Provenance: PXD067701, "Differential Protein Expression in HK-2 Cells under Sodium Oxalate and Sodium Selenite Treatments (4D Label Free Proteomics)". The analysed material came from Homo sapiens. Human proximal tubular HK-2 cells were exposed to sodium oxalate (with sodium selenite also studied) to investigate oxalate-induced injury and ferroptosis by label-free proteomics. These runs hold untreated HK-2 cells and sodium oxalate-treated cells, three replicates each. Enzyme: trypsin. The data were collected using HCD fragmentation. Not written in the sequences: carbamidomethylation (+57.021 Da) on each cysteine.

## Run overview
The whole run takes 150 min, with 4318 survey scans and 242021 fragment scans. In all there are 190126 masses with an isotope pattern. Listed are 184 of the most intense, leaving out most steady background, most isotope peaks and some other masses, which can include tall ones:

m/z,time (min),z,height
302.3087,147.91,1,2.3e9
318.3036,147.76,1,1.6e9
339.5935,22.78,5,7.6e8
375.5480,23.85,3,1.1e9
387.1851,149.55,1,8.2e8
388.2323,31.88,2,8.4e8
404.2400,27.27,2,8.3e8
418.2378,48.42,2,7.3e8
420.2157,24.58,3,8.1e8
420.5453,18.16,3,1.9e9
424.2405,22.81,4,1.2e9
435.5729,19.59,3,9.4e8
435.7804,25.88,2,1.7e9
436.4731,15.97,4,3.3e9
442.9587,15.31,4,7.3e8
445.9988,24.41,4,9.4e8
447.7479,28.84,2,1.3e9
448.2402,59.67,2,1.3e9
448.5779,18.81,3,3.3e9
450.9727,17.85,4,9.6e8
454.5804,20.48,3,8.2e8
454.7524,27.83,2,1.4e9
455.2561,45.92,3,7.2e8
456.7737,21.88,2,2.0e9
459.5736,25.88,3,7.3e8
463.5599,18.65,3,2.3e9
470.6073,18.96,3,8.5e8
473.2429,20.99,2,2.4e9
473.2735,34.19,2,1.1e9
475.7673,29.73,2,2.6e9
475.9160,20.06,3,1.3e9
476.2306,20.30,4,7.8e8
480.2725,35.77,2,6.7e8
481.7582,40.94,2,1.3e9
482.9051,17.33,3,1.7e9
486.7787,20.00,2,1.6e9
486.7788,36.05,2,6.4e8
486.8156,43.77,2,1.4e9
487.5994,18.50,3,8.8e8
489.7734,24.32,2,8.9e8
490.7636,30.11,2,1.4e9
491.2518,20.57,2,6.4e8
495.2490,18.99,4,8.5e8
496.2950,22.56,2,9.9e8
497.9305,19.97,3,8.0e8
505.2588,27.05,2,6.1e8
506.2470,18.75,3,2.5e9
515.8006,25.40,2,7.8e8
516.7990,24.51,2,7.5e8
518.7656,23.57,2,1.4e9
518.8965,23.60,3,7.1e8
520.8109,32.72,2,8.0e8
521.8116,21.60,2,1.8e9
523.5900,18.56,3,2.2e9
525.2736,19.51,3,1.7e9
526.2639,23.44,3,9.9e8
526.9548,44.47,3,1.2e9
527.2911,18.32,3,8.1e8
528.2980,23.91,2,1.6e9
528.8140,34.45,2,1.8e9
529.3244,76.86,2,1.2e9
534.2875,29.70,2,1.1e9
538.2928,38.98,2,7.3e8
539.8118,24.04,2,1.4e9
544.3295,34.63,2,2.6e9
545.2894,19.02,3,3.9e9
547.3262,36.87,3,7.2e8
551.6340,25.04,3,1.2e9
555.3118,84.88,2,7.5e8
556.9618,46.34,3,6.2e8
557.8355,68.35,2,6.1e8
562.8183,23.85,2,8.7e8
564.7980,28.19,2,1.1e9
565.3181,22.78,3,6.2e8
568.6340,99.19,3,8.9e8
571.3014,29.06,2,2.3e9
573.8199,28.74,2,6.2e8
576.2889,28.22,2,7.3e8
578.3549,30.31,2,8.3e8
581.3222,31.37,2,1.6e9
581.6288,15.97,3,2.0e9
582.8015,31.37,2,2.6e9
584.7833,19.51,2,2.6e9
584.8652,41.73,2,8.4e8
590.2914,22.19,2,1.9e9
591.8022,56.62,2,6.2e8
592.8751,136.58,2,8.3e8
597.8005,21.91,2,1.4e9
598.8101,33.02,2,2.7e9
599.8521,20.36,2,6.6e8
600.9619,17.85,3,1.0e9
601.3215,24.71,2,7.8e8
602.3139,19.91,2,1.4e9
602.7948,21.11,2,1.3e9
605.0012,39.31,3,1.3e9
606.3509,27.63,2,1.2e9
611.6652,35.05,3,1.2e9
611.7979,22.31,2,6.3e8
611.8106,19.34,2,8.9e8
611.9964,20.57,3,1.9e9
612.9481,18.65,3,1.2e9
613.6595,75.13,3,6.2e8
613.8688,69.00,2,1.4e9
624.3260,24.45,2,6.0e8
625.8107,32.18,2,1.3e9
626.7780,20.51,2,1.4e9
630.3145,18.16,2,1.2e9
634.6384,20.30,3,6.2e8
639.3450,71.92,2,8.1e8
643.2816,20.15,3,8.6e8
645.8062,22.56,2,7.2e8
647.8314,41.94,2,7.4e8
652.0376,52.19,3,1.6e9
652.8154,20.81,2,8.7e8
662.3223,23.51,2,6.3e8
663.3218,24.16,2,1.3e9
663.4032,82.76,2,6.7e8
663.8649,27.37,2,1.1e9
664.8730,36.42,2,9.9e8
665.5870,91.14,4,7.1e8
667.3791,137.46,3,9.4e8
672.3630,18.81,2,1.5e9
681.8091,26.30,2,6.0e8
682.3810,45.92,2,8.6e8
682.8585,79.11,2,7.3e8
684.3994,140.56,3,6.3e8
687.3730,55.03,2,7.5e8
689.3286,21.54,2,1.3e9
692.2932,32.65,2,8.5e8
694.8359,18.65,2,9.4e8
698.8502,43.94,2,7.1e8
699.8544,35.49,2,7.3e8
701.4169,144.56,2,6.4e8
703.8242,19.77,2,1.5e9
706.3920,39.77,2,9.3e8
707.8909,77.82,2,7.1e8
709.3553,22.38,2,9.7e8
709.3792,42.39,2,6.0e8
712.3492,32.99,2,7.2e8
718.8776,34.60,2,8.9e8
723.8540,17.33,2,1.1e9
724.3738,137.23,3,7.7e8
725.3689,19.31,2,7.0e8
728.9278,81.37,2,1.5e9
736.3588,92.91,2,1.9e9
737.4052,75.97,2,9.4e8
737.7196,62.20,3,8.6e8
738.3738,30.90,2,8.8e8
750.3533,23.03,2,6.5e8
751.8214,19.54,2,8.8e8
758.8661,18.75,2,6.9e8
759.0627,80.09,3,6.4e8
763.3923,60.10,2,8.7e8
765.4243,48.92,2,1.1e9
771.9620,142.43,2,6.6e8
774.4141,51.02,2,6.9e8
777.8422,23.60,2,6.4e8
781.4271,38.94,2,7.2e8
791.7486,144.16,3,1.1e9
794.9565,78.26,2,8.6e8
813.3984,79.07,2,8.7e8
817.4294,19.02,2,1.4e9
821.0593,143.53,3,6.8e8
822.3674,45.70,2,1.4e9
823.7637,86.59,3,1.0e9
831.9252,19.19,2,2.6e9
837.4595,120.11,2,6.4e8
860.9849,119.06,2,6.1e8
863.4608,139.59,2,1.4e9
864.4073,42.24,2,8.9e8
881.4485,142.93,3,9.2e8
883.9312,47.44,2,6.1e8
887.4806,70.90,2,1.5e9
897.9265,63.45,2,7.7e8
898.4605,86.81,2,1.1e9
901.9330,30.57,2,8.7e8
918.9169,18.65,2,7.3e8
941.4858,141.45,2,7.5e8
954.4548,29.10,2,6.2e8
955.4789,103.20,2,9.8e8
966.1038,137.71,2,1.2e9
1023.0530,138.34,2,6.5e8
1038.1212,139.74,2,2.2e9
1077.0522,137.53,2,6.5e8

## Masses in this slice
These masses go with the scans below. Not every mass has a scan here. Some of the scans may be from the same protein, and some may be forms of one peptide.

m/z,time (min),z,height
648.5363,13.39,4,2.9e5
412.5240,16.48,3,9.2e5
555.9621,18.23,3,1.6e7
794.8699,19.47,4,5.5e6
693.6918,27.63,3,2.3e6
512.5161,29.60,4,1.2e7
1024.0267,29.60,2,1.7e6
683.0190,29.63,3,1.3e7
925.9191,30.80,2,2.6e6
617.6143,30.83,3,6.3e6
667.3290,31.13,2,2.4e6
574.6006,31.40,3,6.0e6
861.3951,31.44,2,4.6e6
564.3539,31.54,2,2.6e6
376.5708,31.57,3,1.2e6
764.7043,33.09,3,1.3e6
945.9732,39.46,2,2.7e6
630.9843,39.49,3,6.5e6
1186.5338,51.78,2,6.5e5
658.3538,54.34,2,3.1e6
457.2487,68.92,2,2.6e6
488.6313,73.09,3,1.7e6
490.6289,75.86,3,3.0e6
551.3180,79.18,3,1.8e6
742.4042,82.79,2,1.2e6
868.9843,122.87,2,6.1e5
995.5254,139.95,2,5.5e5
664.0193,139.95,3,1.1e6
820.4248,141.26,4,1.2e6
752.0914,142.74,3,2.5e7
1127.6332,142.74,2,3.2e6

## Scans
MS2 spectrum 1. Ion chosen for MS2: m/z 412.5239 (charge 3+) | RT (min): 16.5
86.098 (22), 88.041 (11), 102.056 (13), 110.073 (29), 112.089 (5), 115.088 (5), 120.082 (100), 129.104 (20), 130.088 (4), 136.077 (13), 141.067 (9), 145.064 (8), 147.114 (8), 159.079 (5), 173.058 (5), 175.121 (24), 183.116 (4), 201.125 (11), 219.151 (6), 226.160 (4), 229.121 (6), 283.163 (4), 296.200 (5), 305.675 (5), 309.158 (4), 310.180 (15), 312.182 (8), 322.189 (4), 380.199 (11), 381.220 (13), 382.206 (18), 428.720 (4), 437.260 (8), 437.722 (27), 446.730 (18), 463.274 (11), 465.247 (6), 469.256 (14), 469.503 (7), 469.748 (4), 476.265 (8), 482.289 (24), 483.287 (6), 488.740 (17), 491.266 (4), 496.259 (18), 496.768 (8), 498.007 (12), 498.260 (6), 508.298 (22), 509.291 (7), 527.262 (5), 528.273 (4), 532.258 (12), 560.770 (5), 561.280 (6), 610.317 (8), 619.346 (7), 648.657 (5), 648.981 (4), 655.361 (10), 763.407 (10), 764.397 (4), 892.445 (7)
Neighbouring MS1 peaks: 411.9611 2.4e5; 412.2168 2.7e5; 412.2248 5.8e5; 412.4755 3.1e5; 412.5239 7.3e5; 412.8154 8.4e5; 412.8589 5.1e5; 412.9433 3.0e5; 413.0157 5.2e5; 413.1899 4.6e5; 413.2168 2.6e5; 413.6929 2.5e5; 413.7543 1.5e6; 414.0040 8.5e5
Best hit: DGSGDRGDGPFR
Posterior probability: 85%
What each peak is:
88.041  a1
112.089  imm. R-NH3
120.082  imm. F
145.064  a2
173.058  b2
175.121  y1
322.189  y2
476.265  y4
488.740  y9^2
532.258  y10^2
560.770  y11^2

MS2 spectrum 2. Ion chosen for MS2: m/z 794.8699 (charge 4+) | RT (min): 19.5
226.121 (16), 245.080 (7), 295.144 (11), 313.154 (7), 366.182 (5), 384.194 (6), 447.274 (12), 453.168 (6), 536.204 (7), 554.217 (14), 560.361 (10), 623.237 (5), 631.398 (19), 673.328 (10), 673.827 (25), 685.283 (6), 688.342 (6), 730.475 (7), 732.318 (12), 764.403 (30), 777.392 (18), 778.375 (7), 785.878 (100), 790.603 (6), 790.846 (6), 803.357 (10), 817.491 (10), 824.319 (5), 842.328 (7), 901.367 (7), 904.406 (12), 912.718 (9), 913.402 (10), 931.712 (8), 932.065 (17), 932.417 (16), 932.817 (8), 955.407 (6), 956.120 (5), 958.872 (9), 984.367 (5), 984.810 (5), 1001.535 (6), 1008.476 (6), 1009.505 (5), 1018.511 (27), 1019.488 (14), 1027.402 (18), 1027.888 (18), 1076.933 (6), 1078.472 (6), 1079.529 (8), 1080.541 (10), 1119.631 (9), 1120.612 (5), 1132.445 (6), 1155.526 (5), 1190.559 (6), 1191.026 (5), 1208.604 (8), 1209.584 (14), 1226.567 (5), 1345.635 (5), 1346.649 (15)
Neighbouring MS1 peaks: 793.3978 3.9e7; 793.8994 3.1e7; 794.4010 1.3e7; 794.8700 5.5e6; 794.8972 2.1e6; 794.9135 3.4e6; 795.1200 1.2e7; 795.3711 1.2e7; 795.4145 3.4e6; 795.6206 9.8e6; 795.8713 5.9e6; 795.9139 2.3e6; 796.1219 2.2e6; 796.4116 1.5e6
Best hit: PGASAGPSTAVQVHDVCVCQHNTAGPNCER
Posterior probability: 90%
What each peak is:
226.121  b3
295.144  b4-H2O
313.154  b4
366.182  b5-H2O
384.194  b5
688.342  b15^2
732.318  y6
790.603  precursor-NH3^4
803.357  y7
904.406  y8

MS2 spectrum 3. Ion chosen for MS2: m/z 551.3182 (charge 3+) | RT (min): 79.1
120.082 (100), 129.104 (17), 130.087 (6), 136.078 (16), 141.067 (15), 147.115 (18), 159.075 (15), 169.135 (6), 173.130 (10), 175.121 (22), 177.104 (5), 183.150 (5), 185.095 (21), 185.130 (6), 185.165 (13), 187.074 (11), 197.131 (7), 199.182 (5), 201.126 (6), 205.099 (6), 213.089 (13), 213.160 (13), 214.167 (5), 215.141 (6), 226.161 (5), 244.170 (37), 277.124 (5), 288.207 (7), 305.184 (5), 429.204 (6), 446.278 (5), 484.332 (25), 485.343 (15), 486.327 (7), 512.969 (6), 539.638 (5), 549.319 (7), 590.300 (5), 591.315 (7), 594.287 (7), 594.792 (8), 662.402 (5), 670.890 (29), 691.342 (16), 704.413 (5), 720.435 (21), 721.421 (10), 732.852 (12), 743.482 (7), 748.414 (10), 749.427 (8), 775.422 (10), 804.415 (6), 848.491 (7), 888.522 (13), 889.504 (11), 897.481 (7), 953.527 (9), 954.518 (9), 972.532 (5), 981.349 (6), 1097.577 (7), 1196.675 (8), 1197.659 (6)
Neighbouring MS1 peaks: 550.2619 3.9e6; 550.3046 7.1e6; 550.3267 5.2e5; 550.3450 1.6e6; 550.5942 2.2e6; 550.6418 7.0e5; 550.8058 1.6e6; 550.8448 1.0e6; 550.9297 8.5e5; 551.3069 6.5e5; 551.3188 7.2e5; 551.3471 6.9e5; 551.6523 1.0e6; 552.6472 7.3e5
Best hit: DPVLRPGILGNFEPK
Posterior probability: 85%
What each peak is:
120.082  imm. F
129.104  y1-H2O
130.087  y1-NH3
147.115  y1
185.095  a2
213.089  b2
244.170  y2
512.969  y14^3
670.890  y12^2
691.342  y6
720.435  y13^2
804.415  y7
848.491  b8

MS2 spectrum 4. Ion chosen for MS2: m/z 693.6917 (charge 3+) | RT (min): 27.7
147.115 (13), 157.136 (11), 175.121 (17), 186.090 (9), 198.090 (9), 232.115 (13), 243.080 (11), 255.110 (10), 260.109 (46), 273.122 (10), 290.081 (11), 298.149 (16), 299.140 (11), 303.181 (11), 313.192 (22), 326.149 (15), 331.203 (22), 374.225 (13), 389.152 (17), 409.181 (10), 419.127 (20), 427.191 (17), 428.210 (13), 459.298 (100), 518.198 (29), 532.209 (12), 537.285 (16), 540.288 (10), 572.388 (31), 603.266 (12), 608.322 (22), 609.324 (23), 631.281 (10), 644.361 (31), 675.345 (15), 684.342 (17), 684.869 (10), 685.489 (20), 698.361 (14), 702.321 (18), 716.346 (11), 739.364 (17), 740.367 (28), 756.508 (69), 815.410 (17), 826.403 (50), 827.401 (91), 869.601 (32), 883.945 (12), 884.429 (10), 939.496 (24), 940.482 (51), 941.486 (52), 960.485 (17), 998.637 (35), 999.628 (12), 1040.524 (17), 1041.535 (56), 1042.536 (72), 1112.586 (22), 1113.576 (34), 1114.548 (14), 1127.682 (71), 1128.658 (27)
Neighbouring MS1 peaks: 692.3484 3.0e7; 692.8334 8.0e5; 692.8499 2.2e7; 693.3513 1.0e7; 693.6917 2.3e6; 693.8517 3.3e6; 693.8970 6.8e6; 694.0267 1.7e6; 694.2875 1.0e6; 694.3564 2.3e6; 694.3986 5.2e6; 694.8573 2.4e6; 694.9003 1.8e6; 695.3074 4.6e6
Best hit: LAQDQQGCGIHAIELNPSK
Posterior probability: 90%
What each peak is:
147.115  y1
157.136  a2
313.192  b3
331.203  y3
684.342  b6
698.361  y13^2
883.945  y16^2
Looks chimeric with: VCEEIAIIPSKK (2+, m/z 693.90): b2 260.109, y4 459.298, b4 518.198, y5 572.388, b5 631.281, b6 702.321, y7 756.508, b7 815.410, y8 869.601, y9 998.637, b10 1112.586, y10 1127.682

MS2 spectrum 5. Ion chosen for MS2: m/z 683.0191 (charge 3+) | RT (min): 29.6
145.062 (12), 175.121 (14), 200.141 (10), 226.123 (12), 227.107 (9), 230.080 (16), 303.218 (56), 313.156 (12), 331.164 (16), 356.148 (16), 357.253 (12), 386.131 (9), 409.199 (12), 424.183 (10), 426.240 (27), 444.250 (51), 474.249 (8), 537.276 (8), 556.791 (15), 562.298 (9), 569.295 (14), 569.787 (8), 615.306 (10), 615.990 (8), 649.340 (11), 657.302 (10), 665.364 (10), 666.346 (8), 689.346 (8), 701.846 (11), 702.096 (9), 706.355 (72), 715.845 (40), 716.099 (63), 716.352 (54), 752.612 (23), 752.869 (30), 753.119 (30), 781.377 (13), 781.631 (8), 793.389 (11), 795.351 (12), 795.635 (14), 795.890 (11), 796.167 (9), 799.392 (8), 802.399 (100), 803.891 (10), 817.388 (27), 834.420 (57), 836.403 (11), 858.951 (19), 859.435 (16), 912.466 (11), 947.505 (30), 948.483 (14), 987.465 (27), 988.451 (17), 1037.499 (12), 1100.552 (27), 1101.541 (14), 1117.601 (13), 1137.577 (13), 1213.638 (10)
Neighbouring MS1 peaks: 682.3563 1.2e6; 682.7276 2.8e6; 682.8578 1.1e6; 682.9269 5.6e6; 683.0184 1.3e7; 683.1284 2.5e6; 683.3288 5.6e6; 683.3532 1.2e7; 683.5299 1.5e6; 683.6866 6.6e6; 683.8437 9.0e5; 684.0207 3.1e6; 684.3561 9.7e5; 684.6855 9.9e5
Best hit: SDKLPEEMGLLQGSSGDKR
Posterior probability: 99%
What each peak is:
145.062  int. GS
175.121  y1
227.107  int. PE
303.218  y2
313.156  b3-H2O
331.164  b3
356.148  int. PEE
409.199  y8-NH3^2
426.240  b4-H2O
444.250  b4
474.249  y9^2
562.298  y5
649.340  y6
657.302  int. PEEMGL
689.346  y13^2
706.355  y7
781.377  b7-H2O
793.389  y15-H2O^2
799.392  b7
802.399  y15^2
817.388  y8-NH3
834.420  y8
858.951  y16^2
947.505  y9
987.465  b9
1100.552  b10
1117.601  y11
1213.638  b11

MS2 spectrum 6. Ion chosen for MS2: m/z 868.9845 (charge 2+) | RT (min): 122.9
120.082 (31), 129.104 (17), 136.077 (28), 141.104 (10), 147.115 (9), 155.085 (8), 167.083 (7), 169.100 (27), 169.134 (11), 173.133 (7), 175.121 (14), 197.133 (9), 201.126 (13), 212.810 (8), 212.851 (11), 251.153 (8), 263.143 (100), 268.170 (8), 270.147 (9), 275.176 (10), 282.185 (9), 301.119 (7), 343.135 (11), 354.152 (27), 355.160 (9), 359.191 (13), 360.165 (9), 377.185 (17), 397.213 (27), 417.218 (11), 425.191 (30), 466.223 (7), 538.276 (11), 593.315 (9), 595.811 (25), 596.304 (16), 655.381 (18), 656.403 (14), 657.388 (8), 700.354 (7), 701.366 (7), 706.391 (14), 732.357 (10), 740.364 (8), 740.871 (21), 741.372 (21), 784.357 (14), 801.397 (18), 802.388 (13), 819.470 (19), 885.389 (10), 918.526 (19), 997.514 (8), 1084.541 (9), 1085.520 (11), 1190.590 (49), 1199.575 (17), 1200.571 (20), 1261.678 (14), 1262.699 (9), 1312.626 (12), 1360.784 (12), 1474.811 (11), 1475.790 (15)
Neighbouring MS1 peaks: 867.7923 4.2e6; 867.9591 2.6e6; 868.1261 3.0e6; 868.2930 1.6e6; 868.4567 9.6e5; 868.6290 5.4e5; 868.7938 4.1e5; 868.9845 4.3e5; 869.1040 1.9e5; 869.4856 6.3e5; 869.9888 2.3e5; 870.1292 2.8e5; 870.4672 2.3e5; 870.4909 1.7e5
Best hit: LHGGIDILVSNAAVNPF
Posterior probability: 99%
What each peak is:
120.082  imm. F
251.153  b2
263.143  y2
377.185  y3
593.315  b6
706.391  b7
732.357  y7
801.397  y8-H2O
802.388  y8-NH3
819.470  b8
918.526  b9
1261.678  b13
1360.784  b14
1474.811  b15

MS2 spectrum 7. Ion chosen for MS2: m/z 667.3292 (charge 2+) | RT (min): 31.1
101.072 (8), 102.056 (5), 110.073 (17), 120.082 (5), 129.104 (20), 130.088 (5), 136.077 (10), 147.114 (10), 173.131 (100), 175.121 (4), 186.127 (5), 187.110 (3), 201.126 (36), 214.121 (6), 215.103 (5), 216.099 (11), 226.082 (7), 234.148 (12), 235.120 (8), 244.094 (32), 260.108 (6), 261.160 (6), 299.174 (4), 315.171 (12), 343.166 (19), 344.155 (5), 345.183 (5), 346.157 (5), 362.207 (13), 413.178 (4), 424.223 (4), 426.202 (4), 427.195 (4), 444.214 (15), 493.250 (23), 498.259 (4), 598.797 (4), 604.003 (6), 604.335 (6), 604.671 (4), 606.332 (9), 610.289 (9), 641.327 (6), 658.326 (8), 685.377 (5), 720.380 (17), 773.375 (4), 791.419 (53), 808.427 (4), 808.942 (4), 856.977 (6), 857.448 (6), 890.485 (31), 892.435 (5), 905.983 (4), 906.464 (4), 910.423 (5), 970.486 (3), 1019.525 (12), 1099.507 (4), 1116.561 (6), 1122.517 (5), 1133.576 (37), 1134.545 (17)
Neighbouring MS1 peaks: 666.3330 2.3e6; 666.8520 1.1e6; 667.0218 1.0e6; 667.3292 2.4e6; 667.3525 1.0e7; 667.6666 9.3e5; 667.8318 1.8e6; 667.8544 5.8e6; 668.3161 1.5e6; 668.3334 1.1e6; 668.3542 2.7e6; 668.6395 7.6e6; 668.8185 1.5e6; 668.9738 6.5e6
Best hit: HPEWFNVYNK
Posterior probability: 85%
What each peak is:
102.056  imm. E
110.073  imm. H
120.082  imm. F
129.104  y1-H2O
130.088  y1-NH3
136.077  imm. Y
147.114  y1
235.120  b2
261.160  y2
346.157  b3-H2O
424.223  y3
598.797  y9^2
658.326  precursor-H2O^2
910.423  b7
970.486  y7

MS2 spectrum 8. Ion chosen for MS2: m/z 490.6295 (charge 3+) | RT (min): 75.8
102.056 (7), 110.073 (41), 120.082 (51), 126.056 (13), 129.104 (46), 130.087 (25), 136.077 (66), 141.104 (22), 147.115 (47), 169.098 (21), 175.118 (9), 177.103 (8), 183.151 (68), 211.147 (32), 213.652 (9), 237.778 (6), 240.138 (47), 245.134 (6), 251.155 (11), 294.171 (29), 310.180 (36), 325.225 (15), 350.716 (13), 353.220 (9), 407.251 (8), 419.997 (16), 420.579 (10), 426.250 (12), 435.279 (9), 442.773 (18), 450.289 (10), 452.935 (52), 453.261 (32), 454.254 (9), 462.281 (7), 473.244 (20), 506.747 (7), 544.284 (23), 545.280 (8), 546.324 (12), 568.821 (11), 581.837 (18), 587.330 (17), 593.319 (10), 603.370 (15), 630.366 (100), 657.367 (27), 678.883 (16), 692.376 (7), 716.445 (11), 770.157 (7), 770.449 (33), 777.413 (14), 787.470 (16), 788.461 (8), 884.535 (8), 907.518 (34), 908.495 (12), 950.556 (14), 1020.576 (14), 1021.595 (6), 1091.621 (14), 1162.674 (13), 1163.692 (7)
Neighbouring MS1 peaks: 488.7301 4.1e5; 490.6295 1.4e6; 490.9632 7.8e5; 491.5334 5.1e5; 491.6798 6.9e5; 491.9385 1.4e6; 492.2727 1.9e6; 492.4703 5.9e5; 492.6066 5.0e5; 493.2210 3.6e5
Best hit: LPPAALHLIAYYK
Posterior probability: 99%
What each peak is:
110.073  imm. H
129.104  y1-H2O
130.087  y1-NH3
136.077  imm. Y
141.104  int. PA-CO
147.115  y1
169.098  int. PA
183.151  a2
211.147  b2
240.138  int. PAA
251.155  int. LH
310.180  y2
350.716  b7^2
353.220  int. PAAL
407.251  b8^2
420.579  y11^3
452.935  y12^3
454.254  y7^2
473.244  y3
544.284  y4
546.324  y9^2
581.837  y10^2
603.370  int. PAALHL
630.366  y11^2
657.367  y5
678.883  y12^2
770.449  y6
907.518  y7
1020.576  y8
1091.621  y9
1162.674  y10

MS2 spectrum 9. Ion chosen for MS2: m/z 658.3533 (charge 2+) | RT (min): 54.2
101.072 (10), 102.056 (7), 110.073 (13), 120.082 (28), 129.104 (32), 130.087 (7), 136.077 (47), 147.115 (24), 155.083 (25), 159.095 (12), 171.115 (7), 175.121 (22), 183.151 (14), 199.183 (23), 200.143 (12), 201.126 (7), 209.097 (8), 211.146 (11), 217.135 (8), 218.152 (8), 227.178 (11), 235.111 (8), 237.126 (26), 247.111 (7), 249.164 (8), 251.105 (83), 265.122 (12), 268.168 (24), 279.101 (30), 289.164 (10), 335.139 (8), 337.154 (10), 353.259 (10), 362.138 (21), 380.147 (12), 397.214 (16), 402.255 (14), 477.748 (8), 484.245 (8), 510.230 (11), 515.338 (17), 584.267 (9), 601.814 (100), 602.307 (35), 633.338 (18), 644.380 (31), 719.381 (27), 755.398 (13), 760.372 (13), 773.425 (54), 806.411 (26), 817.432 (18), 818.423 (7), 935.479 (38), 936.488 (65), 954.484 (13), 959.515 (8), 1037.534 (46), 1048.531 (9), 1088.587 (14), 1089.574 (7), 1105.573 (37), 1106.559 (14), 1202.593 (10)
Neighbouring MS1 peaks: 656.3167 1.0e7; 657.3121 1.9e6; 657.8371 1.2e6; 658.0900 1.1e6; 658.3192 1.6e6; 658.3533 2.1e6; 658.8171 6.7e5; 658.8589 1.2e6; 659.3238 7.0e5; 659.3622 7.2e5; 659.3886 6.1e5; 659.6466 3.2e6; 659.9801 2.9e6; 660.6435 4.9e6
Best hit: IPGIESPFEQAK
Posterior probability: 90%
What each peak is:
101.072  imm. Q
102.056  imm. E
120.082  imm. F
129.104  y1-H2O
130.087  y1-NH3
147.115  y1
183.151  a2
200.143  y2-H2O
201.126  y2-NH3
211.146  b2
218.152  y2
268.168  b3
397.214  int. PGIE
484.245  int. PGIES
601.814  y11^2
719.381  y6
806.411  y7
1048.531  y9
1105.573  y10

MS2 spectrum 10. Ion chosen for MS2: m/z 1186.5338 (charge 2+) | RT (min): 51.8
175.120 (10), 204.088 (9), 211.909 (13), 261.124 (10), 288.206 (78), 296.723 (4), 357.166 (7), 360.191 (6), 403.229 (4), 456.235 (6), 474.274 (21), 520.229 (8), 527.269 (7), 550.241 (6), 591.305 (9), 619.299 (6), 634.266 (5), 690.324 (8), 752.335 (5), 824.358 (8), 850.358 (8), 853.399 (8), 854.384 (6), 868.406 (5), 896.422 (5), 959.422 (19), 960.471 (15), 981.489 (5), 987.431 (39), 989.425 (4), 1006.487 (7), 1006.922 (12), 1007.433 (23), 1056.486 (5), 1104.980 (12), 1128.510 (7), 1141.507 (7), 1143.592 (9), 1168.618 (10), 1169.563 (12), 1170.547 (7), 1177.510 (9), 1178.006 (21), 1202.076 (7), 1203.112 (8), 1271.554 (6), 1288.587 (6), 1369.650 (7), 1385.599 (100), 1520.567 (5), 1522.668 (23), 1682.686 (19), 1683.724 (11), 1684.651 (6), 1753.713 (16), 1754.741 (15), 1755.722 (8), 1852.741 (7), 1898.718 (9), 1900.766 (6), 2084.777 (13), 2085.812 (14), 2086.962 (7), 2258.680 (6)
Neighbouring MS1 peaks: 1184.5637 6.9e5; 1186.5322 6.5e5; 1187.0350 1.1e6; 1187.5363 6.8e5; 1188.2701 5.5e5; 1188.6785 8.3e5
Best hit: YPVCVACHPCFQTYDADLR
Posterior probability: 99%
What each peak is:
175.120  y1
261.124  b2
288.206  y2
360.191  b3
403.229  y3
474.274  y4
520.229  b4
619.299  b5
634.266  int. PCFQT
690.324  b6
850.358  b7
853.399  y7
959.422  a8
987.431  b8
1006.922  y16^2
1104.980  y18^2
1128.510  y9
1177.510  precursor-H2O^2
1178.006  precursor-NH3^2
1271.554  y10-NH3
1288.587  y10
1385.599  y11
1522.668  y12
1682.686  y13
1753.713  y14

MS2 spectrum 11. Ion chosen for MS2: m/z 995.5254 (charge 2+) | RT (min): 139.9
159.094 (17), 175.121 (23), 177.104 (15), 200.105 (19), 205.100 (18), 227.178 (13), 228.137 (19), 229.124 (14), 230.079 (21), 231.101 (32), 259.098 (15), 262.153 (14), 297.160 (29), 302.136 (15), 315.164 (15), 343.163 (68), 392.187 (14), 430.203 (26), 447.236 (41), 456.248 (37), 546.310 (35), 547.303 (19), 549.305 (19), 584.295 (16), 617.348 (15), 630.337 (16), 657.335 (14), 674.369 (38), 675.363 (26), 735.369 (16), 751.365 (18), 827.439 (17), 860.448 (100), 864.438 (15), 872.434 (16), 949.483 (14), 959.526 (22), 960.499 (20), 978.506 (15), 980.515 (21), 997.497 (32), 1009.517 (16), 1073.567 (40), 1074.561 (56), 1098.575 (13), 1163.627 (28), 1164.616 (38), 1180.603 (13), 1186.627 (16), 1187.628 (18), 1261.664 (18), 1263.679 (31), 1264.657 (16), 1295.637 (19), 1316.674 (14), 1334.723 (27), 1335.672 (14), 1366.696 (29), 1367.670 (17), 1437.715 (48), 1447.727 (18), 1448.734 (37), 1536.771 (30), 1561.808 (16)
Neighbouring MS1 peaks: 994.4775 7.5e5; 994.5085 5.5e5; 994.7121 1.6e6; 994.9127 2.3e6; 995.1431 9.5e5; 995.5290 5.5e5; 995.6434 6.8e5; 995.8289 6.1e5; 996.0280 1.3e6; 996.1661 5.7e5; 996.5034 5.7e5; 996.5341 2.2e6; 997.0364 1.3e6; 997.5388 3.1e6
Best hit: TEAQLNAVDALIDSMSLAK
Posterior probability: 45%
What each peak is:
231.101  b2
302.136  b3
549.305  y5
751.365  y7
827.439  b8
864.438  y8
959.526  y9-H2O
960.499  y9-NH3
1316.674  y13-NH3
1447.727  y14

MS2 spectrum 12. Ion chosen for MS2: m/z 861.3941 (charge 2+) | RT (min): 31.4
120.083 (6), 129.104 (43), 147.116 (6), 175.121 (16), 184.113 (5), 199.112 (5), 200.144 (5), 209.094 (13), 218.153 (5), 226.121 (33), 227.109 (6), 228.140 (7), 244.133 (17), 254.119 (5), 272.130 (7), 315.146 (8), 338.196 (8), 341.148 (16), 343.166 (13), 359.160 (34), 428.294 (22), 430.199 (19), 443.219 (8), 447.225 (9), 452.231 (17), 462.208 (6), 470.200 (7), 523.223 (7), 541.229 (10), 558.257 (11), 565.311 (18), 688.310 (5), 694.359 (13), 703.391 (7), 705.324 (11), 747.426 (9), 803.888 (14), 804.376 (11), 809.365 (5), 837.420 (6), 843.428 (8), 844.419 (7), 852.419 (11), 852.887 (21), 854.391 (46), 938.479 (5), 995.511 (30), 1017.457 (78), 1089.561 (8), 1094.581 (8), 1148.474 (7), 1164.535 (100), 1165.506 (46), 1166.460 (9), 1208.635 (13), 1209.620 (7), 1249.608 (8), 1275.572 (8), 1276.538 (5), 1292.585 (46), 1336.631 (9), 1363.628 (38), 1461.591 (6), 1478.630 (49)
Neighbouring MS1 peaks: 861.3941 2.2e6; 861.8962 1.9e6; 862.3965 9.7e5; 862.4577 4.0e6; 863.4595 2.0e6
Best hit: DKDAQFYCELNYR
Posterior probability: 99%
What each peak is:
120.083  imm. F
175.121  y1
226.121  b2-H2O
227.109  b2-NH3
244.133  b2
341.148  b3-H2O
359.160  b3
430.199  b4
452.231  y3
541.229  b5-NH3
558.257  b5
565.311  y4
688.310  b6-NH3
694.359  y5
705.324  b6
852.887  precursor-NH3^2
854.391  y6
1017.457  y7
1164.535  y8
1275.572  y9-NH3
1292.585  y9
1363.628  y10

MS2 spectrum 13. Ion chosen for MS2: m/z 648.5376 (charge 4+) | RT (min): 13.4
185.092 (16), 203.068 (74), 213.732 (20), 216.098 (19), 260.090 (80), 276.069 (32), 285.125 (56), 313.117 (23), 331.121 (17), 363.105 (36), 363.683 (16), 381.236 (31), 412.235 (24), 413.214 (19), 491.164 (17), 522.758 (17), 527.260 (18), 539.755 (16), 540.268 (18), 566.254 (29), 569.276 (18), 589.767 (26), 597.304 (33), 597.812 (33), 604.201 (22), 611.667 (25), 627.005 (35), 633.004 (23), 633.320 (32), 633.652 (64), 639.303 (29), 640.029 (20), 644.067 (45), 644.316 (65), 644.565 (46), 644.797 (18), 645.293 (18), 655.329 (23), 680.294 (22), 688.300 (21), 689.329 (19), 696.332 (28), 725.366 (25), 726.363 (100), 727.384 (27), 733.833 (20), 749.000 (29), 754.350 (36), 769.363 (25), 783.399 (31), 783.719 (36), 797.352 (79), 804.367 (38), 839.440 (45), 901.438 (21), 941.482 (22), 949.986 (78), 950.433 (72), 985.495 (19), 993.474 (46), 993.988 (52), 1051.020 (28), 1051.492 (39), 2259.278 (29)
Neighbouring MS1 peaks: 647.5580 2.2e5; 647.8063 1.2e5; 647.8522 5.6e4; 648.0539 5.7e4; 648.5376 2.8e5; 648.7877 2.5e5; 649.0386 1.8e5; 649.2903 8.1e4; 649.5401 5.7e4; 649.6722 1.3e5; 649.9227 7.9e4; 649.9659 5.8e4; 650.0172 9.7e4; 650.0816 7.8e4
Best hit: SDGACDSPSSDKENSSQIAQDHQK
Posterior probability: 90%
What each peak is:
203.068  b2
260.090  b3
313.117  b4-H2O
331.121  b4
363.683  y6^2
412.235  y3
491.164  b5
527.260  y4
655.329  y5
726.363  y6
754.350  y20^3
839.440  y7
901.438  y16^2
993.474  y18^2

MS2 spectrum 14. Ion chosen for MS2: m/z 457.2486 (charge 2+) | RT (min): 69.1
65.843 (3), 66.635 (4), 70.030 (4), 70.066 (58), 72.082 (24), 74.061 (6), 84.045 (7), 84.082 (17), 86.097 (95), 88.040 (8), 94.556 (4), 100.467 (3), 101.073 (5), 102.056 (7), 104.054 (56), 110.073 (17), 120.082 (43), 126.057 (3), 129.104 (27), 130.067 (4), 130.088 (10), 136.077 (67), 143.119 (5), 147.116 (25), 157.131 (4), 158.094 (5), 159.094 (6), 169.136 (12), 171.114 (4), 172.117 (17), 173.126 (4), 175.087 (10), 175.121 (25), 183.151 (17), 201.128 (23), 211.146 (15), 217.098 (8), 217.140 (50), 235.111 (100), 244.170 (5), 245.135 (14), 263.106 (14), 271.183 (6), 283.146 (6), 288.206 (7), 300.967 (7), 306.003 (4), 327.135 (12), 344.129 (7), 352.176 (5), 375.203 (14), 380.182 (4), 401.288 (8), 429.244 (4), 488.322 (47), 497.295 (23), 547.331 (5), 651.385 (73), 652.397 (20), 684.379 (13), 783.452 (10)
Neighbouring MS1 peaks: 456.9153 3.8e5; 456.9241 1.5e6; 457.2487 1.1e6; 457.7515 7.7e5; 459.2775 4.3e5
Best hit: DFYSLIR
Posterior probability: 98%
What each peak is:
86.097  imm. L/I
88.040  a1
120.082  imm. F
136.077  imm. Y
158.094  y1-NH3
175.121  y1
235.111  a2
263.106  b2
271.183  y2-NH3
288.206  y2
401.288  y3
488.322  y4
651.385  y5

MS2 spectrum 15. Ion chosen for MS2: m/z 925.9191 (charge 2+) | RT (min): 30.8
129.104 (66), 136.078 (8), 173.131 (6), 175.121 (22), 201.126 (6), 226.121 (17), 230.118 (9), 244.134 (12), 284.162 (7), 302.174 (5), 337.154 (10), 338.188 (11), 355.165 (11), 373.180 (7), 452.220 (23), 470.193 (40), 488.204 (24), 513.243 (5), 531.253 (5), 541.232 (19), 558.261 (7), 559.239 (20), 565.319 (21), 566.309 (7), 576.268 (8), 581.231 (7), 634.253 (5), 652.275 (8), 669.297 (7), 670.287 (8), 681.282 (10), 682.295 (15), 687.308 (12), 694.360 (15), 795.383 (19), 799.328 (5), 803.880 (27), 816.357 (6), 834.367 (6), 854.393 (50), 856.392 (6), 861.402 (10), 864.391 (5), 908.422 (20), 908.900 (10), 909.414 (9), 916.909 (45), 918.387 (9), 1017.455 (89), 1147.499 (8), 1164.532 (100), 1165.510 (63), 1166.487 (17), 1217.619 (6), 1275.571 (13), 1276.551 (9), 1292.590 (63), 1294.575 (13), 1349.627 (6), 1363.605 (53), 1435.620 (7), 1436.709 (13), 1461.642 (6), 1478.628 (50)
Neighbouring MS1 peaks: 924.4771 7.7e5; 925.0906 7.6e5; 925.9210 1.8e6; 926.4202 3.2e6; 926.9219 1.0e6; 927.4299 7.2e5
Relative to scan 12, the neutral mass is about 129.05 Da heavier. Recurring here: that scan's y3, y4, y5, y6, y7, y8, y9 and y10. Shifted by that mass: that scan's b2 to 373.180 (b3 here), b3 to 488.204 (b4 here), b4 to 559.239 (b5 here), b5 to 687.308 (b6 here), b6 to 834.367 (b7 here).
Best hit: EDKDAQFYCELNYR
Posterior probability: 99%
What each peak is:
136.078  imm. Y
175.121  y1
244.134  int. DK
338.188  y2
355.165  b3-H2O
373.180  b3
452.220  y3
470.193  b4-H2O
488.204  b4
541.232  b5-H2O
559.239  b5
565.319  y4
669.297  b6-H2O
670.287  b6-NH3
687.308  b6
694.360  y5
803.880  y12^2
816.357  b7-H2O
834.367  b7
854.393  y6
861.402  y13^2
916.909  precursor-H2O^2
1017.455  y7
1147.499  y8-NH3
1164.532  y8
1275.571  y9-NH3
1292.590  y9
1363.605  y10
1461.642  y11-NH3
1478.628  y11

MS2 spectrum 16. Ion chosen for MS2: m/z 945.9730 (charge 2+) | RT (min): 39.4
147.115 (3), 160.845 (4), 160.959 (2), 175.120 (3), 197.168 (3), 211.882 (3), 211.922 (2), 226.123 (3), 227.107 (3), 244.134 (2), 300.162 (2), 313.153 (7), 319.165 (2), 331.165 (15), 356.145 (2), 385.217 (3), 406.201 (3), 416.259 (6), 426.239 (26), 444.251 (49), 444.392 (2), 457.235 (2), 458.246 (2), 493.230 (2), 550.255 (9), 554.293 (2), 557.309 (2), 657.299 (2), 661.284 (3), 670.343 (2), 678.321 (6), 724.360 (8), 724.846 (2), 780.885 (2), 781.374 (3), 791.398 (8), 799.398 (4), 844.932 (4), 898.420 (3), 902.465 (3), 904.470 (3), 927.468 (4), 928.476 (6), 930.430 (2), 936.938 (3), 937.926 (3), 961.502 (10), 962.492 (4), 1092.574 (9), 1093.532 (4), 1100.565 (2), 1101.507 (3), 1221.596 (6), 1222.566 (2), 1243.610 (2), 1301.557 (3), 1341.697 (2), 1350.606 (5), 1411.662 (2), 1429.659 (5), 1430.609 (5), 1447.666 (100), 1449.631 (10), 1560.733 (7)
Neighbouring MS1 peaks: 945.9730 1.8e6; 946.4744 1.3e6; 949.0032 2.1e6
Compared with scan 5, the neutral mass is about 156.10 Da lighter. Shared peaks include that scan's b3, b4 and b7. Moved by the same mass: scan 5's y2 to 147.115 (y1 here), y5 to 406.201 (y4 here), y6 to 493.230 (y5 here), y7 to 550.255 (y6 here), y8 to 678.321 (y7 here).
Best hit: SDKLPEEMGLLQGSSGDK
Posterior probability: 99%
What each peak is:
147.115  y1
227.107  int. PE
244.134  y2-H2O
313.153  b3-H2O
319.165  y3
331.165  b3
356.145  int. PEE
406.201  y4
426.239  b4-H2O
444.251  b4
493.230  y5
550.255  y6
657.299  int. PEEMGL
661.284  y7-NH3
670.343  b6
678.321  y7
724.360  y14^2
780.885  y15^2
781.374  b7-H2O
791.398  y8
799.398  b7
844.932  y16^2
902.465  y17^2
904.470  y9
930.430  b8
936.938  precursor-H2O^2
961.502  y10
1221.596  y12
1341.697  b12
1350.606  y13
1429.659  y14-H2O
1447.666  y14
1560.733  y15

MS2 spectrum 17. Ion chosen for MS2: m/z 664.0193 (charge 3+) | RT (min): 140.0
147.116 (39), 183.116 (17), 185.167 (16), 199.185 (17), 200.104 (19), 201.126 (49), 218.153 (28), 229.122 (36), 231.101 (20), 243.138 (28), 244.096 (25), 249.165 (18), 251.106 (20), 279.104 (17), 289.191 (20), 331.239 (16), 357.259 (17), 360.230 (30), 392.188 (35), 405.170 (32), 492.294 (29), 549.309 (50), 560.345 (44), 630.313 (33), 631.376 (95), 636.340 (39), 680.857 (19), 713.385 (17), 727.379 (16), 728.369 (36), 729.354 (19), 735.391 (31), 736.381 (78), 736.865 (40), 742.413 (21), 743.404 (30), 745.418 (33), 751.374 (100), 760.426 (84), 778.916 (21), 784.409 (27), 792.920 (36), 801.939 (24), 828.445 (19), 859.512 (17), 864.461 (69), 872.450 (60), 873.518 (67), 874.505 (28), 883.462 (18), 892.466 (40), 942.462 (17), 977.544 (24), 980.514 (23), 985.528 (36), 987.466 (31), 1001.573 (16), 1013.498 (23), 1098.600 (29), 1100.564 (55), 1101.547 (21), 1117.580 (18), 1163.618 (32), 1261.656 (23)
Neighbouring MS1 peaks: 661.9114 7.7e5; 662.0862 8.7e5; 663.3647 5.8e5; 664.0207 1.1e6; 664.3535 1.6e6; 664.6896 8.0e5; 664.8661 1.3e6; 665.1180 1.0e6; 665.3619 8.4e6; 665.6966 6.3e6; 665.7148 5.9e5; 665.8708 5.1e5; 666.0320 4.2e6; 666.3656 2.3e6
Best hit: TEAQLNAVDALIDSMSLAK
Posterior probability: 99%
What each peak is:
147.116  y1
201.126  y2-NH3
218.153  y2
231.101  b2
331.239  y3
549.309  y5
636.340  y6
728.369  b7
751.374  y7
864.461  y8
942.462  b9
977.544  y9
1013.498  b10
1163.618  y11

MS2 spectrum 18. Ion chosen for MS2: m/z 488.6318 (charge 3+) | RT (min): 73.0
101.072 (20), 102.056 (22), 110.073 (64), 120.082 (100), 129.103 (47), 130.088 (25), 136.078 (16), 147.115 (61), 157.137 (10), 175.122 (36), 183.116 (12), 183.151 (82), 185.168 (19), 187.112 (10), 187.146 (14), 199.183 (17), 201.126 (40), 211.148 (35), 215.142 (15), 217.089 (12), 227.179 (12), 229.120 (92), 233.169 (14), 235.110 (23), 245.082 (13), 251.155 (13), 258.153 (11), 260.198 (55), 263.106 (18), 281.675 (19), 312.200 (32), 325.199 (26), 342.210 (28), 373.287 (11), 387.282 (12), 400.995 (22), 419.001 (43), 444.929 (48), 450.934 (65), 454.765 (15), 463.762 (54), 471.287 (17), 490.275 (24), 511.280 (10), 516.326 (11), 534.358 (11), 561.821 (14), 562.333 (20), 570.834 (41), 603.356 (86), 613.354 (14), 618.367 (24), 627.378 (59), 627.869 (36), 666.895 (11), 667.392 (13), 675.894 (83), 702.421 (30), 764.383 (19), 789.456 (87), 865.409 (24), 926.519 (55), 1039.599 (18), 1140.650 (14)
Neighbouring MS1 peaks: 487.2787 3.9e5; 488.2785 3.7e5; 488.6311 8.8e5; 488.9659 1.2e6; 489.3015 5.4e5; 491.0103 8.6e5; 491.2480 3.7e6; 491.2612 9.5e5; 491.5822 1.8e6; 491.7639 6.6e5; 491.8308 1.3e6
Best hit: IPLTLHSVSELVR
Posterior probability: 99%
What each peak is:
102.056  imm. E
110.073  imm. H
175.122  y1
183.151  a2
211.148  b2
387.282  y3
450.934  y12^3
454.765  y8-H2O^2
463.762  y8^2
516.326  y4
561.821  y10-H2O^2
570.834  y10^2
603.356  y5
618.367  y11-H2O^2
627.378  y11^2
666.895  y12-H2O^2
667.392  y12-NH3^2
675.894  y12^2
702.421  y6
789.456  y7
926.519  y8
1039.599  y9
1140.650  y10

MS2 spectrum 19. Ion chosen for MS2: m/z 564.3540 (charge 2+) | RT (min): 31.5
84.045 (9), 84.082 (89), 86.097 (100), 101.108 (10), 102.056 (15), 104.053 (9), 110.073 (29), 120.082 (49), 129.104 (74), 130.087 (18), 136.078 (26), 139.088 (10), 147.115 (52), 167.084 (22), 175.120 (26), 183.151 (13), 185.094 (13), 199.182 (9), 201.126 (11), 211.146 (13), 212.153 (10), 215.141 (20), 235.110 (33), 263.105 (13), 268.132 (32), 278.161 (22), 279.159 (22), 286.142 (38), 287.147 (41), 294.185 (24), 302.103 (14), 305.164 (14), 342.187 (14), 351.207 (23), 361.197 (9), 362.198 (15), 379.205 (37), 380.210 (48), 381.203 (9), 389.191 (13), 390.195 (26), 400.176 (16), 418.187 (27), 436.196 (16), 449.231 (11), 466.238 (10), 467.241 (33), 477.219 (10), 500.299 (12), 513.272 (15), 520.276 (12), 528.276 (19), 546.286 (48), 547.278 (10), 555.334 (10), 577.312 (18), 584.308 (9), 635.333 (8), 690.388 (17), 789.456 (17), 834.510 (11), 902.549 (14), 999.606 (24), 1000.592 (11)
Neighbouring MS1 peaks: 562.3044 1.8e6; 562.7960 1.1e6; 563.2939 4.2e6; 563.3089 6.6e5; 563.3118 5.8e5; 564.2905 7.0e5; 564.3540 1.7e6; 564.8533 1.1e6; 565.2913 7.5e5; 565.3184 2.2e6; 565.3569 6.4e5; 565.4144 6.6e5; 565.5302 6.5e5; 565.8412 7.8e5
Best hit: KPLVLGPEFK
Posterior probability: 99%
What each peak is:
84.045  imm. E-H2O
84.082  imm. K-NH3
86.097  imm. L/I
101.108  a1
102.056  imm. E
120.082  imm. F
129.104  y1-H2O
130.087  y1-NH3
147.115  y1
294.185  y2
500.299  y9^2
520.276  y4
555.334  precursor-H2O^2
577.312  y5
690.388  y6
789.456  y7
834.510  b8
902.549  y8
999.606  y9

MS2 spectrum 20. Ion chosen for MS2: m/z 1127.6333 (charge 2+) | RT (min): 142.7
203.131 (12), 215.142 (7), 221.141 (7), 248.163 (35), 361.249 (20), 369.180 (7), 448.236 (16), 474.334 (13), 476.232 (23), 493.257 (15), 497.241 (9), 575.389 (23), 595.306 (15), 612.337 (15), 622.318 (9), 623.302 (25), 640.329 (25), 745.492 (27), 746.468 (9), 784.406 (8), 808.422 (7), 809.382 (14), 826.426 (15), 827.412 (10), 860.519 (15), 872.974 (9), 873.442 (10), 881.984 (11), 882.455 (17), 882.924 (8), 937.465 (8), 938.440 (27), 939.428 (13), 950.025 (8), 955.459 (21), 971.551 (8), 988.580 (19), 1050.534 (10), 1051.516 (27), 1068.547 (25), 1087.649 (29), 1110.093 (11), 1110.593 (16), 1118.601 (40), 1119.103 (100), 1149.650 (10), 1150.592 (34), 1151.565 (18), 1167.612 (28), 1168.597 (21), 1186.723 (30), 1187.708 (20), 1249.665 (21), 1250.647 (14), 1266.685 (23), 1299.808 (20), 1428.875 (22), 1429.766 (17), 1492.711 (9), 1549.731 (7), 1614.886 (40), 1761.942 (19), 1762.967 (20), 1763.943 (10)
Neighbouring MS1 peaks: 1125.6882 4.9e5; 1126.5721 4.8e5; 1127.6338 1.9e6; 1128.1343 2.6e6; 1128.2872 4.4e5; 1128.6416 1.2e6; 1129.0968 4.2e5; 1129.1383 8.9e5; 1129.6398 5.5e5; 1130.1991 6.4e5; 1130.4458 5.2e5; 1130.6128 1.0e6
Best hit: QLNHFWEIVVQDGITLITK
Posterior probability: 99%
What each peak is:
215.142  int. IT
248.163  y2
361.249  y3
474.334  y4
476.232  b4-NH3
493.257  b4
575.389  y5
612.337  a5
622.318  b5-H2O
623.302  b5-NH3
640.329  b5
745.492  y7
809.382  b6-NH3
860.519  y8
882.455  b15-NH3^2
950.025  y16^2
955.459  b7
971.551  y9-NH3
988.580  y9
1050.534  b8-H2O
1051.516  b8-NH3
1068.547  b8
1087.649  y10
1150.592  b9-NH3
1167.612  b9
1186.723  y11
1249.665  b10-NH3
1266.685  b10
1299.808  y12

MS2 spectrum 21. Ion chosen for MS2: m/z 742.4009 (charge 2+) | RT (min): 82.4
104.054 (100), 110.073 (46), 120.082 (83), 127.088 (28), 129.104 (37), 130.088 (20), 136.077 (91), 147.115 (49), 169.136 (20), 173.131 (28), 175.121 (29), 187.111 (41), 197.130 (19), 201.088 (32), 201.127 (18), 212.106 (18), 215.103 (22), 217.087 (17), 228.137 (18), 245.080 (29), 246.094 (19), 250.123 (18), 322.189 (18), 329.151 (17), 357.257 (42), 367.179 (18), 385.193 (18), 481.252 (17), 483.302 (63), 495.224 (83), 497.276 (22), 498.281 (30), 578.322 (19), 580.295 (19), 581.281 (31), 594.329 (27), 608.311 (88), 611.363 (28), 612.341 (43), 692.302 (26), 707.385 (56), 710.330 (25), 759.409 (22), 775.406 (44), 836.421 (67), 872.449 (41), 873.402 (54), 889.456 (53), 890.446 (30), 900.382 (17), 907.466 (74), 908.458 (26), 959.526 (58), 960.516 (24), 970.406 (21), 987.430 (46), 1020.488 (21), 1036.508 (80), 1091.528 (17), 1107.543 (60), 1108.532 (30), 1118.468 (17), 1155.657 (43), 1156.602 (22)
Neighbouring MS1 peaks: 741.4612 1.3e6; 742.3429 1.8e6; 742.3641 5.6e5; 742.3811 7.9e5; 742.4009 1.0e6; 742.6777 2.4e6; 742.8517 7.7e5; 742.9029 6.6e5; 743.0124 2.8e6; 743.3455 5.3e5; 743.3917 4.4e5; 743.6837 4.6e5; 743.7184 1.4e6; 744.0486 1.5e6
Best hit: DVNPVSLQLDLDR
Posterior probability: 55%
What each peak is:
175.121  y1
187.111  a2
215.103  b2
329.151  b3
578.322  y10^2
707.385  b7-H2O
759.409  y6
836.421  b8-NH3
959.526  y8
1155.657  y10

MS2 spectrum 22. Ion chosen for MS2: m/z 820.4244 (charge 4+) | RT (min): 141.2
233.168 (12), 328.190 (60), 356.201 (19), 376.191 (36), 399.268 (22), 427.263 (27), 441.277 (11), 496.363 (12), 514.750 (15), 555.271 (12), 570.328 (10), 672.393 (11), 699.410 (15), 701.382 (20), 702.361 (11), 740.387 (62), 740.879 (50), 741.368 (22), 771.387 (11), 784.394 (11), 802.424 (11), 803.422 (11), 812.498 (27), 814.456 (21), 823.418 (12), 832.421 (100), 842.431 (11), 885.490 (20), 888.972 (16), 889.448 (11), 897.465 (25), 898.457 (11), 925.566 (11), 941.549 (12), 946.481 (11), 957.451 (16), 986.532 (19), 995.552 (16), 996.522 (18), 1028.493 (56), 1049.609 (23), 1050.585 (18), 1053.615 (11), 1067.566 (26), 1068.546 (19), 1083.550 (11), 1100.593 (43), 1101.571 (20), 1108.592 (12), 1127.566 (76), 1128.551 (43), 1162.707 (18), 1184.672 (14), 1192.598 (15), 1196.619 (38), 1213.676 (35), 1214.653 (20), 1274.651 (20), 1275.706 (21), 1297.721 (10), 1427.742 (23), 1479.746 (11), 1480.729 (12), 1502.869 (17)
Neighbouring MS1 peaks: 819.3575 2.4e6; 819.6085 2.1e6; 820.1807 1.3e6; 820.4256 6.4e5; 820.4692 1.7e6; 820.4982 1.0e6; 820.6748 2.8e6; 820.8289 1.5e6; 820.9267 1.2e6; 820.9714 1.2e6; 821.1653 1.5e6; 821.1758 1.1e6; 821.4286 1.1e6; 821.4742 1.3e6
Best hit: SGFGVSHVADAVFLDIPSPWEAVGHAWDALK
Posterior probability: 90%
What each peak is:
376.191  int. FLD
514.750  b11^2
555.271  y15^3
740.387  y13^2
771.387  b8
823.418  y7-NH3
832.421  y15^2
842.431  b9
888.972  y16^2
897.465  y8
946.481  y17^2
957.451  b10
996.522  y9
1028.493  b11
1067.566  y10
1127.566  b12
1196.619  y11
1274.651  b13
1479.746  y13

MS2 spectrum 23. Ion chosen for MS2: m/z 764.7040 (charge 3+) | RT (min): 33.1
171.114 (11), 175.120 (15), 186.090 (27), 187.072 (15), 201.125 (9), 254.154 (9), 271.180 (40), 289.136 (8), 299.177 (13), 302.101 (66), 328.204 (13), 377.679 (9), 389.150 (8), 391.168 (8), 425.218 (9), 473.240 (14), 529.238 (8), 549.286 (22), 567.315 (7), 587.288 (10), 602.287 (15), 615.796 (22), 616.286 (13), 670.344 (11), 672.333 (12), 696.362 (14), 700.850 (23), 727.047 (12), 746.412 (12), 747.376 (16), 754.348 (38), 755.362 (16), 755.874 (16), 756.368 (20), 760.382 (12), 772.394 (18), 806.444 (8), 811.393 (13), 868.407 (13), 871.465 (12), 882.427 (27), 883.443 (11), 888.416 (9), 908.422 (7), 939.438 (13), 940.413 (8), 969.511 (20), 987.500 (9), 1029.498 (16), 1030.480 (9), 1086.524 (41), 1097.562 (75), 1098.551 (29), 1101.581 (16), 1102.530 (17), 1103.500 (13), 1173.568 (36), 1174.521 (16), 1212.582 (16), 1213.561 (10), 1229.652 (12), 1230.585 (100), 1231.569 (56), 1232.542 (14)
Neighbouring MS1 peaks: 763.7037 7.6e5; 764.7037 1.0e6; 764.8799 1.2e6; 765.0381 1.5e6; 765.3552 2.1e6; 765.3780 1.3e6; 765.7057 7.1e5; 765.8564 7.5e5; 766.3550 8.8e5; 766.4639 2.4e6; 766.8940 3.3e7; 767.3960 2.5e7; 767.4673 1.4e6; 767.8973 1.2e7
Best hit: DLCKPGFTGLTYANPQGCHR
Posterior probability: 80%
What each peak is:
175.120  y1
201.125  a2
377.679  y6^2
389.150  b3
529.238  y4
587.288  b11-NH3^2
602.287  y10^2
754.348  y6
811.393  y14^2
868.407  y7
882.427  b16^2
888.416  y16^2
939.438  y8
1173.568  b11-NH3

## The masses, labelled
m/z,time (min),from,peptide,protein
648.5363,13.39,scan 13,SDGACDSPSSDKENSSQIAQDHQK,BAZ1B
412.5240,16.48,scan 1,DGSGDRGDGPFR,XRCC5
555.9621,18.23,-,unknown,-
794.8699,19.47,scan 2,PGASAGPSTAVQVHDVCVCQHNTAGPNCER,LAMB3
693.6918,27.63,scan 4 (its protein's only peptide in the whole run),LAQDQQGCGIHAIELNPSK,DCAF12L1 (rests on one peptide)
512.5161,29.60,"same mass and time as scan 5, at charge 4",SDKLPEEMGLLQGSSGDKR,MCAM
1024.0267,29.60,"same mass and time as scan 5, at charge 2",SDKLPEEMGLLQGSSGDKR,MCAM
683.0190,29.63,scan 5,SDKLPEEMGLLQGSSGDKR,MCAM
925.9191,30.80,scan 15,EDKDAQFYCELNYR,MCAM
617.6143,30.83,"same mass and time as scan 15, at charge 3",EDKDAQFYCELNYR,MCAM
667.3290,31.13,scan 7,HPEWFNVYNK,PCBD1 (or a close relative)
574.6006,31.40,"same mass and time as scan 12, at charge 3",DKDAQFYCELNYR,MCAM
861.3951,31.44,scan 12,DKDAQFYCELNYR,MCAM
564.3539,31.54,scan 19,KPLVLGPEFK,GALNT7
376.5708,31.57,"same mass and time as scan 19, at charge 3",KPLVLGPEFK,GALNT7
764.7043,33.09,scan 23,DLCKPGFTGLTYANPQGCHR (uncertain),"LAMB3, if the peptide is right"
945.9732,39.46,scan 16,SDKLPEEMGLLQGSSGDK,MCAM
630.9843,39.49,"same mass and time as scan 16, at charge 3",SDKLPEEMGLLQGSSGDK,MCAM
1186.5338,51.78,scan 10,YPVCVACHPCFQTYDADLR,LAMB3
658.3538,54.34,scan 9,IPGIESPFEQAK,XRCC5
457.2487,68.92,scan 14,DFYSLIR,HSDL1
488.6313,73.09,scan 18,IPLTLHSVSELVR,BAZ1B
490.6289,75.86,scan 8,LPPAALHLIAYYK,BAZ1B
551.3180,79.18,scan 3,DPVLRPGILGNFEPK,GALNT7
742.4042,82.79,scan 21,DVNPVSLQLDLDR (uncertain),"LAMB3, if the peptide is right"
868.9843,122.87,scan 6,LHGGIDILVSNAAVNPF,DHRS4L2 (or a close relative)
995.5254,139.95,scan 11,TEAQLNAVDALIDSMSLAK (only a guess),"XRCC5, if the peptide is right"
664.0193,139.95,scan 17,TEAQLNAVDALIDSMSLAK,XRCC5
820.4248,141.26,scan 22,SGFGVSHVADAVFLDIPSPWEAVGHAWDALK,TRMT61A
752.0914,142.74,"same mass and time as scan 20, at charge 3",QLNHFWEIVVQDGITLITK,XRCC5
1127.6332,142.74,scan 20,QLNHFWEIVVQDGITLITK,XRCC5

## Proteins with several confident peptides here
- Scans 1, 9, 17 and 20: 4 peptides of X-ray repair cross-complementing protein 5 (XRCC5, P13010). These scans cover residues 24-35, 173-184, 447-465 and 670-688 of its 732 residues. Scan 11 may belong here too.
- Scans 2 and 10: 2 peptides of Laminin subunit beta-3 (LAMB3, Q13751). These scans cover residues 263-292 and 575-593 of its 1172 residues. Scans 21 and 23 may belong here too.
- Scans 3 and 19: 2 peptides of N-acetylgalactosaminyltransferase 7 (GALNT7, Q86SF2). These scans cover residues 124-138 and 154-163 of its 657 residues.
- Scans 5, 12, 15 and 16: 4 peptides of Cell surface glycoprotein MUC18 (MCAM, P43121). These scans cover residues 215-228 and 614-632 of its 646 residues.
- Scans 8, 13 and 18: 3 peptides of Tyrosine-protein kinase BAZ1B (BAZ1B, Q9UIG0). These scans cover residues 152-175, 471-483 and 681-693 of its 1483 residues.